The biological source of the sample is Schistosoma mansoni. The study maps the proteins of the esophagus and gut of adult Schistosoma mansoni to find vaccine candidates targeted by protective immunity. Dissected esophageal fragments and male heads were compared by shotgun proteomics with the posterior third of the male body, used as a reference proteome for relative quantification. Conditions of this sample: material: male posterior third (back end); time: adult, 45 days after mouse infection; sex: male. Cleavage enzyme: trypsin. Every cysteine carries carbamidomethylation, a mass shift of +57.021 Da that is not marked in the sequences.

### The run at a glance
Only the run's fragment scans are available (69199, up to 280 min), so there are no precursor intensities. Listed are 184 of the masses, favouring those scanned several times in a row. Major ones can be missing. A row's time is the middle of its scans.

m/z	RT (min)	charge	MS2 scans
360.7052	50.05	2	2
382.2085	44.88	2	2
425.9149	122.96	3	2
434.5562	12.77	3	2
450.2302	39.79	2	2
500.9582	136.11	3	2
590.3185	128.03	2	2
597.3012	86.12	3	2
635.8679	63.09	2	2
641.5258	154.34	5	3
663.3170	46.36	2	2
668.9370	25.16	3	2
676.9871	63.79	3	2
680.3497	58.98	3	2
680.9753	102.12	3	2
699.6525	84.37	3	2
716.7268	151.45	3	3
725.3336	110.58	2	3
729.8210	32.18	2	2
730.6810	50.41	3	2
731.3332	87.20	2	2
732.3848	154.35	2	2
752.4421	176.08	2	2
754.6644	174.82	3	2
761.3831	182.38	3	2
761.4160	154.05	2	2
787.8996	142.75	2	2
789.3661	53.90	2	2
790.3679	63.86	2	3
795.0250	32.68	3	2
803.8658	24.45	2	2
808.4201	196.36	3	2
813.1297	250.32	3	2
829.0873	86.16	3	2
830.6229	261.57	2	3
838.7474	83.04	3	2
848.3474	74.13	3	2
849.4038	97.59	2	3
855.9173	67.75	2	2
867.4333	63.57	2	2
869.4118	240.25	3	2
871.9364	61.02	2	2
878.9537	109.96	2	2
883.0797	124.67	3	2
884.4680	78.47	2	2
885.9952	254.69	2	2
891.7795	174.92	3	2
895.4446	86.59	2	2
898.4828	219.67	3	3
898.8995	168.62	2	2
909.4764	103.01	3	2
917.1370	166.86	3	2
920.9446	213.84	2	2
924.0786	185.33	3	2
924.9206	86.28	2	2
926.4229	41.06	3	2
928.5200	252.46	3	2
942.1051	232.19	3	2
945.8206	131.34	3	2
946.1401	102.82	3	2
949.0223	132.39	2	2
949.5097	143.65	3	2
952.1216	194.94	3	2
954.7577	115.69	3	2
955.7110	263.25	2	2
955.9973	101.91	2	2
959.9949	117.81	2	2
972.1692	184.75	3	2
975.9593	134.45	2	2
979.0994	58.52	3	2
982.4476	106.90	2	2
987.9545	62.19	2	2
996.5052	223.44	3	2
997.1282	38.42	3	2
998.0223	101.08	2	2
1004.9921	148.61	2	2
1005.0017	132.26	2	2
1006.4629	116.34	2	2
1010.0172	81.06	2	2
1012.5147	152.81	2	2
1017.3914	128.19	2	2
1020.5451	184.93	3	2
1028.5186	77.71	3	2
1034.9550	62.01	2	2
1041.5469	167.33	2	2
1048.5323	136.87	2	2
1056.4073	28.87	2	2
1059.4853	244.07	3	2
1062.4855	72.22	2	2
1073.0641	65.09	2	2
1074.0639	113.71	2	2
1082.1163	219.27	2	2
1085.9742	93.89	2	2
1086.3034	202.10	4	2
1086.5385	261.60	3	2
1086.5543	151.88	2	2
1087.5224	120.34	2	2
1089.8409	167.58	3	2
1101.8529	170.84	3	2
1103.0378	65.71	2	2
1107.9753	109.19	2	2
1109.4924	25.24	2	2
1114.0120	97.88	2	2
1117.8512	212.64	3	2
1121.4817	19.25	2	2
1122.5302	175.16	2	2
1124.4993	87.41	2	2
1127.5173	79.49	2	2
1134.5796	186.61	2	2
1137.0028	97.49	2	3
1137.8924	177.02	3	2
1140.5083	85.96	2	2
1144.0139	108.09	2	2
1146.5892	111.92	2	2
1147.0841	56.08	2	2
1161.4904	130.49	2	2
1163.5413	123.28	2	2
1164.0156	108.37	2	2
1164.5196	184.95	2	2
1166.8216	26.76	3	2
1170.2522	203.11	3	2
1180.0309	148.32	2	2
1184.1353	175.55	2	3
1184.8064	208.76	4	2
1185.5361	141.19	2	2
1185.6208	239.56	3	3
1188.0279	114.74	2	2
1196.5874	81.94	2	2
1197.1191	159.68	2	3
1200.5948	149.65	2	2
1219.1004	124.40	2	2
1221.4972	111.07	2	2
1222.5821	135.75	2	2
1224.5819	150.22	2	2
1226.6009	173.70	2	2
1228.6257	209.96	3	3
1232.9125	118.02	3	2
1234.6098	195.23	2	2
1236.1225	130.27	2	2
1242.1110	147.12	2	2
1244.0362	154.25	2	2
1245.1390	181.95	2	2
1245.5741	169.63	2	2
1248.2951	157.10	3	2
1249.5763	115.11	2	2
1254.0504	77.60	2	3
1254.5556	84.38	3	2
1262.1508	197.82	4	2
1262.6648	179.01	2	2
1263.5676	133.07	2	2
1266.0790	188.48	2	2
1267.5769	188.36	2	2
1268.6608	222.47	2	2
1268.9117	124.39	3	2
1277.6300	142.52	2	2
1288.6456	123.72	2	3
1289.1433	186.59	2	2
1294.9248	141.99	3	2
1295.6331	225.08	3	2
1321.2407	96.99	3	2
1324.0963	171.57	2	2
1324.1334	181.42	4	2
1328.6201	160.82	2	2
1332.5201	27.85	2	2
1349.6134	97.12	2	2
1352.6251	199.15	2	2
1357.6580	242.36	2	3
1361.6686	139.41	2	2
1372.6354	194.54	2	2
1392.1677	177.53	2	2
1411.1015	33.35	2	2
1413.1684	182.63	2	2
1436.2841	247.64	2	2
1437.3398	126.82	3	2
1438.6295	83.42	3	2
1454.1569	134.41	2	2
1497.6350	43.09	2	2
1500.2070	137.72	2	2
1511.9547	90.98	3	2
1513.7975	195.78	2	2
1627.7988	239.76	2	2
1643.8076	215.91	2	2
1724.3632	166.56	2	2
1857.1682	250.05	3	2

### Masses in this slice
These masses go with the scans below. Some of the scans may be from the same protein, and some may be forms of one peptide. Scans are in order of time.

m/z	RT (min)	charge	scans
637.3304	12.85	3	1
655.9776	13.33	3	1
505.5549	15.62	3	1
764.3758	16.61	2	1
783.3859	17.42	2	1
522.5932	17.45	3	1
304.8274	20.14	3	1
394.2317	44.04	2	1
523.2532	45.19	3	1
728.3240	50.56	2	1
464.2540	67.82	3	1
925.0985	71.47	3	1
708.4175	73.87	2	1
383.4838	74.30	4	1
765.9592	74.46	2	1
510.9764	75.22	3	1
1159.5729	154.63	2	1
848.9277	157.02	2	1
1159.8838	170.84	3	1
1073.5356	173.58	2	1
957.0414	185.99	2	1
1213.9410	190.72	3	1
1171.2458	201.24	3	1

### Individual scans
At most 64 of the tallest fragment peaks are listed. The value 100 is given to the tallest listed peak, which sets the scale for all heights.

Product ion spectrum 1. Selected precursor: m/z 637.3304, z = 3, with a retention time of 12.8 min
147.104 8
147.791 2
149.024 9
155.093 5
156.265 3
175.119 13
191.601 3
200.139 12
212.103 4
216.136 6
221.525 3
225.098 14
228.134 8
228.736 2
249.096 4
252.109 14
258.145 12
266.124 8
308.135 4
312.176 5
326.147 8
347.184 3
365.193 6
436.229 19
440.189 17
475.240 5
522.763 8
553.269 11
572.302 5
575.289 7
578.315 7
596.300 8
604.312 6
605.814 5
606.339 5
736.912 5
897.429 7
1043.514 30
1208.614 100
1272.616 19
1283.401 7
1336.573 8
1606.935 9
What each peak is: [(1043.514, "y9"), (440.189, "b4"), (258.145, "y2-H2O"), (553.269, "b5"), (326.147, "b3"), (365.193, "internal HNI"), (308.135, "b3-H2O")]
Peptide: TSHNIVSKPNKENNAEK
Chance of being right: 90%
From: Putative ribonucleic acid binding protein S1 (G4VJB4)

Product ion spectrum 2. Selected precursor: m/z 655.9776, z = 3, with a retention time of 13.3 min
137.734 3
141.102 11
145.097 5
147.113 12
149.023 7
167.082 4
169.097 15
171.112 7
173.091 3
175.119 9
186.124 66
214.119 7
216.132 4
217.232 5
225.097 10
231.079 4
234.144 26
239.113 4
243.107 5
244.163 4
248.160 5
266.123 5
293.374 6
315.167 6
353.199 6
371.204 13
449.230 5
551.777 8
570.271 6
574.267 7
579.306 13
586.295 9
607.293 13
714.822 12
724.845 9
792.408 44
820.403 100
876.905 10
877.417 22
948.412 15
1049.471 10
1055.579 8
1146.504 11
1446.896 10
What each peak is: [(820.403, "b7"), (186.124, "a2"), (792.408, "a7"), (234.144, "y2"), (948.412, "y9"), (371.204, "y3"), (147.113, "y1"), (1146.504, "y11"), (876.905, "y16++"), (1049.471, "y10"), (225.097, "internal HS"), (586.295, "b5"), (214.119, "b2"), (353.199, "y3-H2O"), (216.132, "y2-H2O")]
Peptide: NVSERPHPTGQSSSMHSK
Chance of being right: 90%
From: Putative ribonucleic acid binding protein S1 (G4VJB4)

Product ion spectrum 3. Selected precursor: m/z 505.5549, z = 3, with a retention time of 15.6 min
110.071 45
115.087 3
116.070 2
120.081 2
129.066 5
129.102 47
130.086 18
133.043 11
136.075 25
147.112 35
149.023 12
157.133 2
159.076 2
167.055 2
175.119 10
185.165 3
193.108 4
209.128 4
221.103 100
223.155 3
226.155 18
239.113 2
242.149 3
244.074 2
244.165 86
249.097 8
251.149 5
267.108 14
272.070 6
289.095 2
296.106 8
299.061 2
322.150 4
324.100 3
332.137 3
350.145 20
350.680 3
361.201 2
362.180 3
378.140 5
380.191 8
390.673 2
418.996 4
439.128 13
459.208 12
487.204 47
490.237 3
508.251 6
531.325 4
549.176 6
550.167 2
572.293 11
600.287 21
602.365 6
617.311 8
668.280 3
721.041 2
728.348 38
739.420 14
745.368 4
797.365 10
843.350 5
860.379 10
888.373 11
What each peak is: none
Peptide: not identified

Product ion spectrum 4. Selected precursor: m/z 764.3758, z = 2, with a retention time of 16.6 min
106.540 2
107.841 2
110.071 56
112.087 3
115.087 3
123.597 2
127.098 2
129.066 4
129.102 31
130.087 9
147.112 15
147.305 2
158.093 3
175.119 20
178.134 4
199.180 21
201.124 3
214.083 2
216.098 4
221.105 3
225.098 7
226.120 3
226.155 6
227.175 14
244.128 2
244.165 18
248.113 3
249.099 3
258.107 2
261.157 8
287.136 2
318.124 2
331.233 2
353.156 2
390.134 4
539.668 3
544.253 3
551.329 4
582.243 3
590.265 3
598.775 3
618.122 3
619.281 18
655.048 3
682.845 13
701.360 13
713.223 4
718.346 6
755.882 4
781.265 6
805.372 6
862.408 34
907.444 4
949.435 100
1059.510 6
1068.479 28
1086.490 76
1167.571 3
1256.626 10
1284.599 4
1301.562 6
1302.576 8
What each peak is: [(949.435, "y9"), (1086.490, "y10"), (110.071, "immonium H"), (862.408, "y8"), (1068.479, "y10-H2O"), (199.180, "a2"), (175.119, "y1"), (619.281, "y5"), (227.175, "b2"), (1302.576, "y12 isotope"), (225.098, "internal HS"), (805.372, "y7"), (1301.562, "y12"), (718.346, "y6"), (216.098, "internal SQ"), (158.093, "y1-NH3"), (112.087, "immonium R-NH3"), (598.775, "y11-H2O++"), (226.120, "internal GSV-H2O"), (201.124, "internal LS"), (287.136, "y2-NH3"), (353.156, "internal SQH"), (244.128, "internal GSV")]
Peptide: ILSQHSGSVSNNER
Chance of being right: 99%
From: Fibrillin 2 (Q94754)

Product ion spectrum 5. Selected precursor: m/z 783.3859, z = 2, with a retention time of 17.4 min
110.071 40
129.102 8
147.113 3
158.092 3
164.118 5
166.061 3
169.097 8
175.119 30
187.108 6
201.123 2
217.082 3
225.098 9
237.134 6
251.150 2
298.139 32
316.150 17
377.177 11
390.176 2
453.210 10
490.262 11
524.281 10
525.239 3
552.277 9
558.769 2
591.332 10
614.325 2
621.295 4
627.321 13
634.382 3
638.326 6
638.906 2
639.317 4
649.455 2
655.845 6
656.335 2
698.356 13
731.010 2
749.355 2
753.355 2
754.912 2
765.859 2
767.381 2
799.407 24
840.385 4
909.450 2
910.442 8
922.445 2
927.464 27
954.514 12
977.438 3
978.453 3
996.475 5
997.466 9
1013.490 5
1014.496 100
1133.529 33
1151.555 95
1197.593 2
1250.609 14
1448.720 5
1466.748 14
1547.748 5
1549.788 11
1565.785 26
What each peak is: [(1014.496, "y9"), (1151.555, "y10"), (110.071, "immonium H"), (298.139, "b3-H2O"), (175.119, "y1"), (927.464, "y8"), (799.407, "y7"), (316.150, "b3"), (698.356, "y6"), (627.321, "y5"), (377.177, "y3"), (490.262, "y4"), (453.210, "internal SEVH"), (524.281, "a5"), (552.277, "b5"), (997.466, "y9-NH3"), (225.098, "internal HS"), (910.442, "y8-NH3"), (169.097, "b2-H2O"), (237.134, "internal VH"), (187.108, "b2"), (621.295, "b6-H2O"), (158.092, "y1-NH3"), (217.082, "internal SE"), (909.450, "y8-H2O"), (251.150, "internal HL"), (749.355, "b7-H2O"), (201.123, "internal LS")]
Peptide: VSEVHSQTAHLSDR
Chance of being right: 99%
From: Putative ribonucleic acid binding protein S1 (G4VJB4)

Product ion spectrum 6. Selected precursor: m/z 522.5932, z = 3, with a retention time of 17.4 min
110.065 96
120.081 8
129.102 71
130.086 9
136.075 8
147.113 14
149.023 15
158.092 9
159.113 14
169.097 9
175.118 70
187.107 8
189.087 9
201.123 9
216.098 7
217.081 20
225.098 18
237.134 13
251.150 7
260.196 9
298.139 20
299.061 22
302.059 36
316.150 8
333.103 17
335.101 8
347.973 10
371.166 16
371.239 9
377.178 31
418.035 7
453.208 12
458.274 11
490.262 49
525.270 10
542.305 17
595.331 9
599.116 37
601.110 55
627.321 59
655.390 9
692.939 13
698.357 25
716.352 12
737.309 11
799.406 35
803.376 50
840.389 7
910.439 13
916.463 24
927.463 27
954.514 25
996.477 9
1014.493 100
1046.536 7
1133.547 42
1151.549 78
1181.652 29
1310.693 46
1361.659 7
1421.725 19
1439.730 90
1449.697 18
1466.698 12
Same neutral mass as scan 5, in a different charge state and at about the same time. Recurring here: that scan's y3, y4, y5, y6, y7, y8, y9 and y10.
What each peak is: [(1014.493, "y9"), (1151.549, "y10"), (175.118, "y1"), (627.321, "y5"), (490.262, "y4"), (1133.547, "y10-H2O"), (799.406, "y7"), (377.178, "y3"), (927.463, "y8"), (698.357, "y6"), (217.081, "internal SE"), (298.139, "b3-H2O"), (225.098, "internal HS"), (159.113, "a2"), (237.134, "internal VH"), (910.439, "y8-NH3"), (453.208, "internal SEVH"), (1466.698, "y13"), (158.092, "y1-NH3"), (201.123, "internal LS"), (189.087, "internal SE-CO"), (996.477, "y9-H2O"), (169.097, "b2-H2O"), (316.150, "b3"), (187.107, "b2"), (1361.659, "y12-H2O"), (216.098, "internal SQ"), (251.150, "internal HL")]
Peptide: VSEVHSQTAHLSDR
Chance of being right: 99%
From: Putative ribonucleic acid binding protein S1 (G4VJB4)

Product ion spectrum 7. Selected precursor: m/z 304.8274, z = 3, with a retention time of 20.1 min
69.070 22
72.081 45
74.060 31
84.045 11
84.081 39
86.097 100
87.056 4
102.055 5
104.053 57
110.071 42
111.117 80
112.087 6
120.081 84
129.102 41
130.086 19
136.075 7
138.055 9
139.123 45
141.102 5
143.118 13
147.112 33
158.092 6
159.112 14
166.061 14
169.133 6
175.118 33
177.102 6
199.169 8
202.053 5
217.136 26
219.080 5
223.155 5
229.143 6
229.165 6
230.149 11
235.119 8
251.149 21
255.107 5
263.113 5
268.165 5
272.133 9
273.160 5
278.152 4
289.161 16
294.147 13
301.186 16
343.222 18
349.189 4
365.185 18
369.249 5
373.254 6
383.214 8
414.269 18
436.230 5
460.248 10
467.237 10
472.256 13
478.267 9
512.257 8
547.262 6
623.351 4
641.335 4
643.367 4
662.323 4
What each peak is: [(86.097, "immonium L/I"), (120.081, "immonium F"), (110.071, "immonium H"), (175.118, "y1"), (251.149, "b2"), (289.161, "y2"), (84.045, "immonium E-H2O"), (272.133, "y2-NH3"), (158.092, "y1-NH3"), (112.087, "immonium R-NH3"), (547.262, "y4-H2O"), (436.230, "y3"), (102.055, "immonium E"), (223.155, "a2"), (87.056, "immonium N"), (662.323, "y5")]
Peptide: IHPEFNR
Chance of being right: 95%
From: Putative ribonucleic acid binding protein S1 (G4VJB4)

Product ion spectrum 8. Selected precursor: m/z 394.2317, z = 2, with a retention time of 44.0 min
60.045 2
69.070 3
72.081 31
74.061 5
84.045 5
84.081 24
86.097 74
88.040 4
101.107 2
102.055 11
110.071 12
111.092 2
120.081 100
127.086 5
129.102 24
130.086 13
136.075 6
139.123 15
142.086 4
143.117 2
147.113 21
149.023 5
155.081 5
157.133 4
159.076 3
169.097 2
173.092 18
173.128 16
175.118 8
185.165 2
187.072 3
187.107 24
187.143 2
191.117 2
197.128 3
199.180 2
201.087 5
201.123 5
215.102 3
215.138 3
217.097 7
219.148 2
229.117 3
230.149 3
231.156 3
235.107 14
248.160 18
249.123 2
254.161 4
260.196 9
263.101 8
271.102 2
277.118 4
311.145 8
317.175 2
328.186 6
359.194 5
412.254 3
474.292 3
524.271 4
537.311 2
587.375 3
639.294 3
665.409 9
What each peak is: [(86.097, "immonium L/I"), (72.081, "immonium V"), (84.081, "immonium K-NH3"), (129.102, "y1-H2O"), (147.113, "y1"), (173.092, "a2"), (130.086, "y1-NH3"), (102.055, "immonium E"), (260.196, "y2"), (328.186, "internal IDV"), (84.045, "immonium E-H2O"), (201.087, "b2"), (88.040, "immonium D"), (587.375, "y5"), (474.292, "y4"), (101.107, "immonium K")]
Peptide: AEIDVLK
Chance of being right: 85%
From: Ubiquitin-like modifier-activating enzyme 5 (G4VPP3)

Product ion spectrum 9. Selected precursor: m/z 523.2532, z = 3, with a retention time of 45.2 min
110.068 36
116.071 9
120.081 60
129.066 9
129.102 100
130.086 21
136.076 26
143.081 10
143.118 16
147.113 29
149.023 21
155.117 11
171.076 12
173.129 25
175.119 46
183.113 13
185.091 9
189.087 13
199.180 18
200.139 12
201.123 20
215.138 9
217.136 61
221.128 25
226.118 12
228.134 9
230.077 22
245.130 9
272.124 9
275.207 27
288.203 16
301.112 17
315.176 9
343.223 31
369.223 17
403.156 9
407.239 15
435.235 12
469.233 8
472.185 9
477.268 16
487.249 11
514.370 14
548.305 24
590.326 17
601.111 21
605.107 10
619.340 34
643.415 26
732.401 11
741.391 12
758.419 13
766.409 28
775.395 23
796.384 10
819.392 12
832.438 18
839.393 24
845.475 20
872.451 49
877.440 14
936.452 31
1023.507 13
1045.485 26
What each peak is: [(129.102, "y1-H2O"), (217.136, "a2"), (120.081, "immonium F"), (619.340, "y6"), (147.113, "y1"), (766.409, "y7"), (275.207, "y2"), (548.305, "y5"), (130.086, "y1-NH3"), (301.112, "internal NDA"), (477.268, "y4"), (877.440, "y8-NH3"), (1023.507, "y9"), (245.130, "b2")]
Peptide: MINDAEQFAASDKK
Chance of being right: 99%
From: Putative heat shock protein 70 (Hsp70) (G4V910)

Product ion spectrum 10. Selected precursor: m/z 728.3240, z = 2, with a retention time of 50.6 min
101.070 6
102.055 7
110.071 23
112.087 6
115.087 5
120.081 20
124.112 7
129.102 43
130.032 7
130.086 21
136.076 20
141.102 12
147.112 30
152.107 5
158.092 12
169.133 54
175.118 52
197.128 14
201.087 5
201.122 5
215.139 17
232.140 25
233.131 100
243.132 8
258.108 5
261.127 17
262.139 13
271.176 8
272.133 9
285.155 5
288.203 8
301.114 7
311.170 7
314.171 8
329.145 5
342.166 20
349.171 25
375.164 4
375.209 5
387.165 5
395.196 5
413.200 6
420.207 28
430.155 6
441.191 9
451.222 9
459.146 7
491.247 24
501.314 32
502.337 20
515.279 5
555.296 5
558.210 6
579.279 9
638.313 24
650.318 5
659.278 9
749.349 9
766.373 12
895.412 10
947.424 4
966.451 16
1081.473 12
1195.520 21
What each peak is: [(233.131, "a2"), (129.102, "y1-H2O"), (147.112, "y1"), (420.207, "y4"), (349.171, "y3"), (638.313, "y6"), (491.247, "y5"), (130.086, "y1-NH3"), (1195.520, "y11"), (120.081, "immonium F"), (261.127, "b2"), (966.451, "y9"), (197.128, "b2-CH4SO"), (262.139, "y2"), (766.373, "y7"), (1081.473, "y10"), (895.412, "y8"), (749.349, "y7-NH3"), (301.114, "internal NDA"), (311.170, "b3-CH4SO"), (102.055, "immonium E"), (101.070, "immonium Q"), (430.155, "internal NDAE"), (201.087, "internal AE"), (329.145, "internal AEQ"), (258.108, "internal EQ")]
Peptide: M[Oxidation]INDAEQFAASDK
Chance of being right: 99%
From: Putative heat shock protein 70 (Hsp70) (G4V910)

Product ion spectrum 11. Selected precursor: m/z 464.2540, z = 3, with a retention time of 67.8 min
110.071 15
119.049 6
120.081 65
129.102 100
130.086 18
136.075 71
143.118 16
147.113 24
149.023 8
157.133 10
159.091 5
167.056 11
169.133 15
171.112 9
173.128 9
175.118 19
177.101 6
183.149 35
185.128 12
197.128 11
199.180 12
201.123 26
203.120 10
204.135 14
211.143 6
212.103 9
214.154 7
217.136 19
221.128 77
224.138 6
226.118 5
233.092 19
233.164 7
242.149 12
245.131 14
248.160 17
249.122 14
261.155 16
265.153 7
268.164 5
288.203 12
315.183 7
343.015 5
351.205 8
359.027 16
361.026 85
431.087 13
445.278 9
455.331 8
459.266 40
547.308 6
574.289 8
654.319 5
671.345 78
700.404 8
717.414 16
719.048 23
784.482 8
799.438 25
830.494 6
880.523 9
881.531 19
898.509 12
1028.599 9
What each peak is: [(129.102, "y1-H2O"), (147.113, "y1"), (130.086, "y1-NH3"), (261.155, "y3"), (717.414, "y7"), (204.135, "y2"), (199.180, "a2"), (574.289, "y11-NH3++")]
Peptide: LLQTMSGRDKGGK
Chance of being right: 90%
From: Histone H2A (G4V9N3)

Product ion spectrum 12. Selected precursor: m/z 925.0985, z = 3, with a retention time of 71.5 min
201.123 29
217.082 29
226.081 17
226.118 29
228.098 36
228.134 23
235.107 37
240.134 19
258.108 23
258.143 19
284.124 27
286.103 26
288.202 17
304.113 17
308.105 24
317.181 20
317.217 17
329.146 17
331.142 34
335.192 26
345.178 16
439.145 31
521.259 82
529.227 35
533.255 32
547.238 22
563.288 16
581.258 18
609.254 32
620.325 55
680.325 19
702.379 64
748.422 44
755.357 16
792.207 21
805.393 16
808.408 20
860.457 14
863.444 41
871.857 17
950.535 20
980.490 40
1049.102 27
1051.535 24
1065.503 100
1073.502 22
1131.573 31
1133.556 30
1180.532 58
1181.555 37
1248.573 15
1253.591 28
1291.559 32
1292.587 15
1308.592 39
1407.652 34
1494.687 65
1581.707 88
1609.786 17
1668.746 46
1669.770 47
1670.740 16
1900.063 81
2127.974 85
What each peak is: [(1065.503, "y10"), (1581.707, "y15"), (2127.974, "y21"), (521.259, "y5"), (1494.687, "y14"), (1180.532, "y11"), (620.325, "y6"), (1668.746, "y16"), (748.422, "y7"), (863.444, "y8"), (1308.592, "y12"), (529.227, "b6-H2O"), (1407.652, "y13"), (1291.559, "y12-NH3"), (533.255, "y10++"), (217.082, "internal DT"), (201.123, "internal VT"), (284.124, "b3-H2O"), (286.103, "internal SDT-H2O"), (335.192, "y3"), (228.134, "internal VQ"), (547.238, "b6"), (317.181, "y3-H2O"), (258.143, "internal GVT"), (240.134, "internal GVT-H2O"), (304.113, "internal SDT"), (345.178, "internal TSGV")]
Peptide: VSDTSGVTGSTLSSSVQDSDDKVGETSK
Chance of being right: 99%
From: Putative ribonucleic acid binding protein S1 (G4VJB4)

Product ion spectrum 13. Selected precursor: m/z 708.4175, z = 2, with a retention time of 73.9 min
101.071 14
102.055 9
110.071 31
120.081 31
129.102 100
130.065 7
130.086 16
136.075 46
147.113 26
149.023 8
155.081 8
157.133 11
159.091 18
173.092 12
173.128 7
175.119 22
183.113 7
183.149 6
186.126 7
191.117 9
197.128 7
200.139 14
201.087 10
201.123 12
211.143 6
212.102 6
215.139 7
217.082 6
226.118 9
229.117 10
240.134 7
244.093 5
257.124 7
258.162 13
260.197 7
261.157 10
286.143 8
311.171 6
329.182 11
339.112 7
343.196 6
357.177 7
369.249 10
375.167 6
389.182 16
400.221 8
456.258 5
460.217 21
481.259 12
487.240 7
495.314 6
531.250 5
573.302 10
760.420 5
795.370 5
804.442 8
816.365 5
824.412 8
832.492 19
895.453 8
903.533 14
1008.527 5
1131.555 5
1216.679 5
What each peak is: [(129.102, "y1-H2O"), (136.075, "immonium Y"), (147.113, "y1"), (460.217, "internal APYQ"), (832.492, "y7"), (130.086, "y1-NH3"), (389.182, "internal PYQ"), (903.533, "y8"), (200.139, "b2"), (101.071, "immonium Q"), (329.182, "b3"), (573.302, "internal PYQAI"), (102.055, "immonium E"), (400.221, "b4"), (183.113, "b2-NH3"), (260.197, "y2"), (311.171, "b3-H2O")]
Peptide: AKEAIAPYQAILK
Chance of being right: 99%
From: Large ribosomal subunit protein uL13 (G4VQW2)

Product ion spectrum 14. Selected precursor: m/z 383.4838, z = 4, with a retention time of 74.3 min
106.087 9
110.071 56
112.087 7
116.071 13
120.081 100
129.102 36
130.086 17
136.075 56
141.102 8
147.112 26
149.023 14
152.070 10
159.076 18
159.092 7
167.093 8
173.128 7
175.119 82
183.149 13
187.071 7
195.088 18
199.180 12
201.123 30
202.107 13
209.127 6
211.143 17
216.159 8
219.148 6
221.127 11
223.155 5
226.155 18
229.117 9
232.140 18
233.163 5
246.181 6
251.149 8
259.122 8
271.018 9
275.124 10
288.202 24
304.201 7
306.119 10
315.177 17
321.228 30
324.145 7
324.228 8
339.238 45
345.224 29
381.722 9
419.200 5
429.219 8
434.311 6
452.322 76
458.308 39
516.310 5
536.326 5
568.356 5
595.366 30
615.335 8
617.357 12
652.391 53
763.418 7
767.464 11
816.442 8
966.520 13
What each peak is: [(175.119, "y1"), (452.322, "b4"), (110.071, "immonium H"), (652.391, "y6"), (339.238, "b3"), (458.308, "y4"), (321.228, "b3-H2O"), (201.123, "internal ID-CO"), (595.366, "y5"), (345.224, "y3"), (159.076, "internal DA-CO"), (195.088, "internal GH"), (226.155, "b2"), (232.140, "y2"), (211.143, "internal PI"), (183.149, "internal PI-CO"), (229.117, "internal ID"), (324.228, "internal PII"), (251.149, "internal HL"), (167.093, "internal GH-CO"), (763.418, "y7-NH3"), (112.087, "immonium R-NH3"), (187.071, "internal DA"), (209.127, "b2-NH3"), (434.311, "b4-H2O"), (223.155, "internal HL-CO")]
Peptide: KPIIIDAQGHLLGR
Chance of being right: 99%
From: Large ribosomal subunit protein uL13 (G4VQW2)

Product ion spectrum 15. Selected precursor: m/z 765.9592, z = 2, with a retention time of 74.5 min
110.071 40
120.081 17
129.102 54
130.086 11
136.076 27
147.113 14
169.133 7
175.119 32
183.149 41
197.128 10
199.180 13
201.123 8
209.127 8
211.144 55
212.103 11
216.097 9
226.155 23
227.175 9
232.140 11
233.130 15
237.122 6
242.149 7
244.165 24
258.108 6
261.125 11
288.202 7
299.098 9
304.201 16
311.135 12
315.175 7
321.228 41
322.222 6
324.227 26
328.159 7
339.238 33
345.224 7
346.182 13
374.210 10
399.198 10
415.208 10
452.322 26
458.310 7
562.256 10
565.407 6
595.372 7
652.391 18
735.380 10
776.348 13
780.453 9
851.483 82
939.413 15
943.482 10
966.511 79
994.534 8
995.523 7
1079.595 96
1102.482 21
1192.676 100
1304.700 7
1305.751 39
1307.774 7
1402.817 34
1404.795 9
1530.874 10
Same neutral mass as scan 14, at another charge and at about the same time. Shared peaks include that scan's b3, b4, y1, y2, y3, y4, y5 and y6.
What each peak is: [(1192.676, "y11"), (1079.595, "y10"), (851.483, "y8"), (966.511, "y9"), (211.144, "internal PI"), (183.149, "internal PI-CO"), (321.228, "b3-H2O"), (110.071, "immonium H"), (1305.751, "y12"), (1402.817, "y13"), (339.238, "b3"), (175.119, "y1"), (324.227, "internal PII"), (452.322, "b4"), (226.155, "b2"), (652.391, "y6"), (199.180, "internal II-CO"), (232.140, "y2"), (780.453, "y7"), (227.175, "internal II"), (209.127, "b2-NH3"), (345.224, "y3"), (458.310, "y4"), (595.372, "y5"), (565.407, "b5")]
Peptide: KPIIIDAQGHLLGR
Chance of being right: 99%
From: Large ribosomal subunit protein uL13 (G4VQW2)

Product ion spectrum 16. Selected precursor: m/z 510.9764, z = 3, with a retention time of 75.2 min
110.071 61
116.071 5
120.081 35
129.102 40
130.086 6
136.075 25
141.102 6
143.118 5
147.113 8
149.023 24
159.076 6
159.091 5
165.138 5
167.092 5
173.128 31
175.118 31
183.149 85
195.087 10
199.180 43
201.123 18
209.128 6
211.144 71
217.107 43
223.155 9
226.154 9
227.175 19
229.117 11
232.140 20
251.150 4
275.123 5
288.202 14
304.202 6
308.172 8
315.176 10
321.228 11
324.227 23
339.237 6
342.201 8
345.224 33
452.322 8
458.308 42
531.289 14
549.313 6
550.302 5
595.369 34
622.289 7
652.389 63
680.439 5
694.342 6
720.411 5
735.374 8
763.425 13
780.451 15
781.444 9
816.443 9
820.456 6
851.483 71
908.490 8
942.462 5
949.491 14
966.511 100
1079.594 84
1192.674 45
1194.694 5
Same neutral mass as scan 14, in a different charge state. Shared peaks include scan 14's b3, b4, y1, y2, y3, y4, y5 and y6.
What each peak is: [(966.511, "y9"), (183.149, "internal PI-CO"), (1079.594, "y10"), (211.144, "internal PI"), (851.483, "y8"), (652.389, "y6"), (110.071, "immonium H"), (1192.674, "y11"), (199.180, "internal II-CO"), (458.308, "y4"), (595.369, "y5"), (345.224, "y3"), (175.118, "y1"), (324.227, "internal PII"), (232.140, "y2"), (227.175, "internal II"), (201.123, "internal ID-CO"), (780.451, "y7"), (949.491, "y9-NH3"), (763.425, "y7-NH3"), (321.228, "b3-H2O"), (229.117, "internal ID"), (195.087, "internal GH"), (223.155, "internal HL-CO"), (226.154, "b2"), (452.322, "b4"), (342.201, "internal IID"), (308.172, "internal GHL"), (209.128, "b2-NH3"), (339.237, "b3"), (680.439, "b6"), (167.092, "internal GH-CO"), (251.150, "internal HL")]
Peptide: KPIIIDAQGHLLGR
Chance of being right: 99%
From: Large ribosomal subunit protein uL13 (G4VQW2)

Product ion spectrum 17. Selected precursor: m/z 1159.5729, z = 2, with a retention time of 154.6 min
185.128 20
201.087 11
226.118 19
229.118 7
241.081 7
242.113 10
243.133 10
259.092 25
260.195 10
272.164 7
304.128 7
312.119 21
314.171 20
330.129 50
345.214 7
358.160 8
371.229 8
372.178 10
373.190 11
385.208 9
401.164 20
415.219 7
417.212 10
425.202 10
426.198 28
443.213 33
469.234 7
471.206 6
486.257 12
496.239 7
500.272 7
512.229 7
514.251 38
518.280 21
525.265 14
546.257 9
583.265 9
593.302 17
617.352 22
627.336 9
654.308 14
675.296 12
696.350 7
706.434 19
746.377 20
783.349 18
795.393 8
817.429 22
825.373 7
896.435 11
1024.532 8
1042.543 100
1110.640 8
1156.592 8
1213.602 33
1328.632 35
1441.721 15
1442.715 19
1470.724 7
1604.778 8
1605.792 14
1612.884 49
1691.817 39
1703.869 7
What each peak is: [(1042.543, "y9"), (330.129, "internal EEA"), (1691.817, "y15"), (514.251, "b5"), (1328.632, "y12"), (443.213, "b4"), (1213.602, "y11"), (426.198, "internal PQAE"), (259.092, "internal EE"), (617.352, "y5"), (817.429, "y7"), (518.280, "y4"), (312.119, "internal EEA-H2O"), (314.171, "b3"), (185.128, "b2"), (1442.715, "y13 isotope"), (226.118, "internal PQ"), (1441.721, "y13"), (525.265, "internal PQAEV"), (654.308, "internal PQAEVE"), (1605.792, "y14 isotope"), (486.257, "a5"), (201.087, "internal EA"), (260.195, "y2"), (425.202, "b4-H2O"), (372.178, "internal IEE"), (243.133, "internal IE"), (627.336, "b6"), (371.229, "y3-H2O"), (1024.532, "y9-H2O"), (1604.778, "y14"), (1156.592, "y10"), (358.160, "internal EVE"), (696.350, "b7-H2O"), (241.081, "internal EE-H2O"), (500.272, "y4-H2O"), (229.118, "internal LD"), (496.239, "b5-H2O"), (415.219, "a4")]
Peptide: AIEEAISYLDGNPQAEVEELK
Chance of being right: 99%
From: Putative heat shock protein 70 (Hsp70) (G4V910)

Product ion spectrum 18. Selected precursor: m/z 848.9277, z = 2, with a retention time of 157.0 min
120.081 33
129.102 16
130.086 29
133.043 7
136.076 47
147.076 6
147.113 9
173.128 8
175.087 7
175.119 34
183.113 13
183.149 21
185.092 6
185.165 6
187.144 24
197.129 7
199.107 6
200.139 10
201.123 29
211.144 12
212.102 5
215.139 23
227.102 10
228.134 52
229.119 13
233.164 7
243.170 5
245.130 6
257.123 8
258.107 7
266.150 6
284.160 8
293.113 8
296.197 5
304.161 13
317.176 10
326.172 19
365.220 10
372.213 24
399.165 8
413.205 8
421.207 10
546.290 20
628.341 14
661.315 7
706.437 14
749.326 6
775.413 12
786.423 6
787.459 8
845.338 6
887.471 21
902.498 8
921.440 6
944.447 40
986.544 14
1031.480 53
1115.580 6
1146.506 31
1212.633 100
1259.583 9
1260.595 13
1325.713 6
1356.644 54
What each peak is: [(1356.644, "y11"), (1031.480, "y8"), (228.134, "b2"), (944.447, "y7"), (175.119, "y1"), (1146.506, "y9"), (546.290, "y4"), (326.172, "internal PLD"), (1260.595, "y10 isotope"), (304.161, "y2"), (200.139, "a2"), (1259.583, "y10"), (413.205, "internal PLDS"), (399.165, "internal PWD"), (661.315, "y5")]
Peptide: LNLPLDSPWDIEER
Chance of being right: 99%
From: Ubiquitin-like modifier-activating enzyme 5 (G4VPP3)

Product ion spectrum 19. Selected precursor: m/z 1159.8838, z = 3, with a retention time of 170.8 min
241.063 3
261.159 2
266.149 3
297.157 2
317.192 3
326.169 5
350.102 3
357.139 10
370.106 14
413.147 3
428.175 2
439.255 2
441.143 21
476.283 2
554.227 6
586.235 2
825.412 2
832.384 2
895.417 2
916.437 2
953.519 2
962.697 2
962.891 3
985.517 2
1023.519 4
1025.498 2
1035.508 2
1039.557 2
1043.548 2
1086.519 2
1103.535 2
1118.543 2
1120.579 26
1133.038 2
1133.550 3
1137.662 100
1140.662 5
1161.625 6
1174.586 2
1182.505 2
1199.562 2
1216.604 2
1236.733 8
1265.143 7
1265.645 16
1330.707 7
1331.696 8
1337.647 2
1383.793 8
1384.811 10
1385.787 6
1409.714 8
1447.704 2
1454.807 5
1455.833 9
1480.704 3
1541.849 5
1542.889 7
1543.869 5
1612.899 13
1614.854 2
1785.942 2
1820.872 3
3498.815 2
What each peak is: [(1120.579, "y10"), (1265.645, "y23++ isotope"), (1330.707, "y12"), (1265.143, "y23++"), (1023.519, "y9"), (825.412, "y7"), (1103.535, "y10-NH3"), (1216.604, "y22++")]
Peptide: IDCSTDGSLPPAPISFSIECPLPPTAVVEHDR
Chance of being right: 60%
From: ZP domain-containing protein (G4LWV6), if the peptide is right

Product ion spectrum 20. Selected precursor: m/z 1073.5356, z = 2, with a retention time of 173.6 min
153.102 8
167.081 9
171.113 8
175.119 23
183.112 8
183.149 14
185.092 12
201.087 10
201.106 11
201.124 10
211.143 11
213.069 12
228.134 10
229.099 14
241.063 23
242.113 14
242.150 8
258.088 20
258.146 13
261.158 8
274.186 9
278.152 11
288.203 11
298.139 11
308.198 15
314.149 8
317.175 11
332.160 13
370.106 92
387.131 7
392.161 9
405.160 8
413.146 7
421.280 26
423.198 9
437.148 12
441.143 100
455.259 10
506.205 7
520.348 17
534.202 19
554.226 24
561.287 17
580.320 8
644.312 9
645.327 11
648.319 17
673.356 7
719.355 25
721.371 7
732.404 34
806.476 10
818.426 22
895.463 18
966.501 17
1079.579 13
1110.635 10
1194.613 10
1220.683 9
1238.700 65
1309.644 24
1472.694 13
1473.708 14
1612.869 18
What each peak is: [(1238.700, "y12"), (719.355, "y7"), (818.426, "y8"), (648.319, "y6"), (561.287, "y5"), (258.146, "y2-H2O"), (1220.683, "y12-H2O"), (171.113, "a2"), (506.205, "b4")]
Peptide: TPCFECLPPLIVASGLDEK
Chance of being right: 90%
From: Ubiquitin-like modifier-activating enzyme 5 (G4VPP3)

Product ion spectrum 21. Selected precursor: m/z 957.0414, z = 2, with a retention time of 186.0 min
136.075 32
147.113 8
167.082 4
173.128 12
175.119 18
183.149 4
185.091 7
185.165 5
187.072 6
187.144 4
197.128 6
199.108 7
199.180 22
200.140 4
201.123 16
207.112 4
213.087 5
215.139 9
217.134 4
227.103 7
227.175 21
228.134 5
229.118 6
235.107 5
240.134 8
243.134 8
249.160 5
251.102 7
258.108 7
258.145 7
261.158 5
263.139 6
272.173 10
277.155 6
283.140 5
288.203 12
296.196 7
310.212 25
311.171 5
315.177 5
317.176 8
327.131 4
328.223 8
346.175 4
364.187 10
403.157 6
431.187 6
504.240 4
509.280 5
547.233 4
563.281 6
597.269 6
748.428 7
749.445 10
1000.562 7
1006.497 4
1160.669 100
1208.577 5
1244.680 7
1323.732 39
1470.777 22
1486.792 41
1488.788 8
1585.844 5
What each peak is: [(1160.669, "y10"), (1486.792, "y12"), (1323.732, "y11"), (136.075, "immonium Y"), (310.212, "b3-H2O"), (199.180, "a2"), (227.175, "b2"), (175.119, "y1"), (201.123, "internal TV"), (173.128, "internal TV-CO"), (272.173, "y2"), (364.187, "internal TVY"), (215.139, "internal LT"), (328.223, "b3"), (251.102, "internal SY"), (199.108, "internal PT"), (748.428, "y6"), (263.139, "internal VY"), (197.128, "internal LT-H2O"), (277.155, "internal YL"), (249.160, "internal YL-CO"), (1585.844, "y13"), (346.175, "internal TVY-H2O"), (187.144, "internal LT-CO"), (327.131, "internal YY")]
Peptide: ILTVYYPTTISYLLPR
Chance of being right: 99%
From: ZP domain-containing protein (G4LWV6)

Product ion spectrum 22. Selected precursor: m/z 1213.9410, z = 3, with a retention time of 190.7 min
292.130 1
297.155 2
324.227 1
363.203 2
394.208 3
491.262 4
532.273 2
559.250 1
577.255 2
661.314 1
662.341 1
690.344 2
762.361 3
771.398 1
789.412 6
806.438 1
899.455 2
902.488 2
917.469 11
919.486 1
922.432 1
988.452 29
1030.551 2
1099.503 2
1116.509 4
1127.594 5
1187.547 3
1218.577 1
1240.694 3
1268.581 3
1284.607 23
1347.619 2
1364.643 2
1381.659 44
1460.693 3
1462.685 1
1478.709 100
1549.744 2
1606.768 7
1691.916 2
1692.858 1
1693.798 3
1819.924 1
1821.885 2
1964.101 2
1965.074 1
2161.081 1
What each peak is: [(1478.709, "y13"), (1381.659, "y12"), (988.452, "y8"), (1284.607, "y11"), (917.469, "b8"), (1606.768, "y15"), (789.412, "b7"), (1127.594, "b10"), (491.262, "internal PPPAQ"), (1116.509, "y9"), (1693.798, "y16"), (1187.547, "y10"), (762.361, "y6"), (1460.693, "y13-H2O"), (394.208, "internal PPAQ"), (1240.694, "b11"), (532.273, "y4"), (690.344, "b6"), (1364.643, "y12-NH3"), (297.155, "internal PAQ"), (899.455, "b8-H2O"), (363.203, "internal APPP"), (1099.503, "y9-NH3"), (1549.744, "y14"), (577.255, "b5"), (771.398, "b7-H2O"), (661.314, "y5"), (292.130, "internal YQ"), (559.250, "b5-H2O"), (324.227, "internal PII")]
Peptide: KAFDDIVQPIISSLYQQSGAPPPAQPETERDEL
Chance of being right: 99%
From: Putative heat shock protein 70 (Hsp70) (G4V910)

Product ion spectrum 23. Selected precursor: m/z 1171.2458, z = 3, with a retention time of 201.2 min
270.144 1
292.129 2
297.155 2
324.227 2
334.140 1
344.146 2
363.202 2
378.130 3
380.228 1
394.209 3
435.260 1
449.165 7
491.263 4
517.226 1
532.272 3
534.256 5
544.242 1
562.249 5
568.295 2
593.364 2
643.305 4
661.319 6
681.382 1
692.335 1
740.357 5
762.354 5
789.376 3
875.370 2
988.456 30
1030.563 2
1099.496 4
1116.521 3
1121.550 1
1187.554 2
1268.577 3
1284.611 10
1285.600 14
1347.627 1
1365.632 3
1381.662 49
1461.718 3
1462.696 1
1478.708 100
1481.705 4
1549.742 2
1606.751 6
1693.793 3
Relative to scan 22, this peptide measures about 128.09 Da lighter. Recurring here: scan 22's y9, y10, y11, y12, y13, y14, y15 and y16. Shifted by that mass: that scan's b5 to 449.165 (b4 here), b6 to 562.249 (b5 here), b7 to 661.319 (b6 here), b8 to 789.376 (b7 here).
What each peak is: [(1478.708, "y13"), (1381.662, "y12"), (988.456, "y8"), (1284.611, "y11"), (449.165, "b4"), (1606.751, "y15"), (661.319, "b6"), (562.249, "b5"), (762.354, "y6"), (534.256, "a5"), (491.263, "internal PPPAQ"), (1099.496, "y9-NH3"), (643.305, "b6-H2O"), (532.272, "y4"), (1693.793, "y16"), (1116.521, "y9"), (789.376, "b7"), (394.209, "internal PPAQ"), (378.130, "internal FDD"), (344.146, "internal DDI"), (297.155, "internal PAQ"), (324.227, "internal PII"), (1187.554, "y10"), (363.202, "internal APPP"), (292.129, "internal YQ"), (1549.742, "y14"), (544.242, "b5-H2O"), (334.140, "b3")]
Peptide: AFDDIVQPIISSLYQQSGAPPPAQPETERDEL
Chance of being right: 98%
From: Putative heat shock protein 70 (Hsp70) (G4V910)

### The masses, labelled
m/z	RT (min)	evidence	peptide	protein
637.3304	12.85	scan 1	TSHNIVSKPNKENNAEK	Putative ribonucleic acid binding protein S1 (G4VJB4)
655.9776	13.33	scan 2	NVSERPHPTGQSSSMHSK	Putative ribonucleic acid binding protein S1 (G4VJB4)
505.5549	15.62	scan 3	unassigned	-
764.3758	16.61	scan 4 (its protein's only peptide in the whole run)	ILSQHSGSVSNNER	Fibrillin 2 (Q94754) (rests on one peptide)
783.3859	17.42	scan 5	VSEVHSQTAHLSDR	Putative ribonucleic acid binding protein S1 (G4VJB4)
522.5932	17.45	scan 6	VSEVHSQTAHLSDR	Putative ribonucleic acid binding protein S1 (G4VJB4)
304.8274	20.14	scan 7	IHPEFNR	Putative ribonucleic acid binding protein S1 (G4VJB4)
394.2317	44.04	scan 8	AEIDVLK	Ubiquitin-like modifier-activating enzyme 5 (G4VPP3)
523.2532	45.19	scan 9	MINDAEQFAASDKK	Putative heat shock protein 70 (Hsp70) (G4V910)
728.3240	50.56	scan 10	M[Oxidation]INDAEQFAASDK	Putative heat shock protein 70 (Hsp70) (G4V910)
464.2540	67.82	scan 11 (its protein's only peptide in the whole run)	LLQTMSGRDKGGK	Histone H2A (G4V9N3) (rests on one peptide)
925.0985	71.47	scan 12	VSDTSGVTGSTLSSSVQDSDDKVGETSK	Putative ribonucleic acid binding protein S1 (G4VJB4)
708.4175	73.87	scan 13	AKEAIAPYQAILK	Large ribosomal subunit protein uL13 (G4VQW2)
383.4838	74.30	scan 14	KPIIIDAQGHLLGR	Large ribosomal subunit protein uL13 (G4VQW2)
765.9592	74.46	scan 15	KPIIIDAQGHLLGR	Large ribosomal subunit protein uL13 (G4VQW2)
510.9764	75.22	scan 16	KPIIIDAQGHLLGR	Large ribosomal subunit protein uL13 (G4VQW2)
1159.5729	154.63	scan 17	AIEEAISYLDGNPQAEVEELK	Putative heat shock protein 70 (Hsp70) (G4V910)
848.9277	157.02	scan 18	LNLPLDSPWDIEER	Ubiquitin-like modifier-activating enzyme 5 (G4VPP3)
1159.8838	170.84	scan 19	IDCSTDGSLPPAPISFSIECPLPPTAVVEHDR (uncertain)	ZP domain-containing protein (G4LWV6), if the peptide is right
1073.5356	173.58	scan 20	TPCFECLPPLIVASGLDEK	Ubiquitin-like modifier-activating enzyme 5 (G4VPP3)
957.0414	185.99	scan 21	ILTVYYPTTISYLLPR	ZP domain-containing protein (G4LWV6)
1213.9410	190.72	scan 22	KAFDDIVQPIISSLYQQSGAPPPAQPETERDEL	Putative heat shock protein 70 (Hsp70) (G4V910)
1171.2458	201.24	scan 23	AFDDIVQPIISSLYQQSGAPPPAQPETERDEL	Putative heat shock protein 70 (Hsp70) (G4V910)

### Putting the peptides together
- Scans 1, 2, 5, 6, 7 and 12: 5 peptides of Putative ribonucleic acid binding protein S1 (G4VJB4). These scans cover residues 105-122, 172-199, 206-222, 272-278 and 310-323 of its 527 residues.
- Scans 8, 18 and 20: 3 peptides of Ubiquitin-like modifier-activating enzyme 5 (G4VPP3). These scans cover residues 18-24, 228-246 and 326-339 of its 436 residues.
- Scans 9, 10, 17, 22 and 23: 5 peptides of Putative heat shock protein 70 (Hsp70) (G4V910). These scans cover residues 536-549, 592-612 and 616-648 of its 648 residues.
- Scans 13, 14, 15 and 16: 2 peptides of Large ribosomal subunit protein uL13 (G4VQW2). These scans cover residues 6-19 and 186-198 of its 203 residues.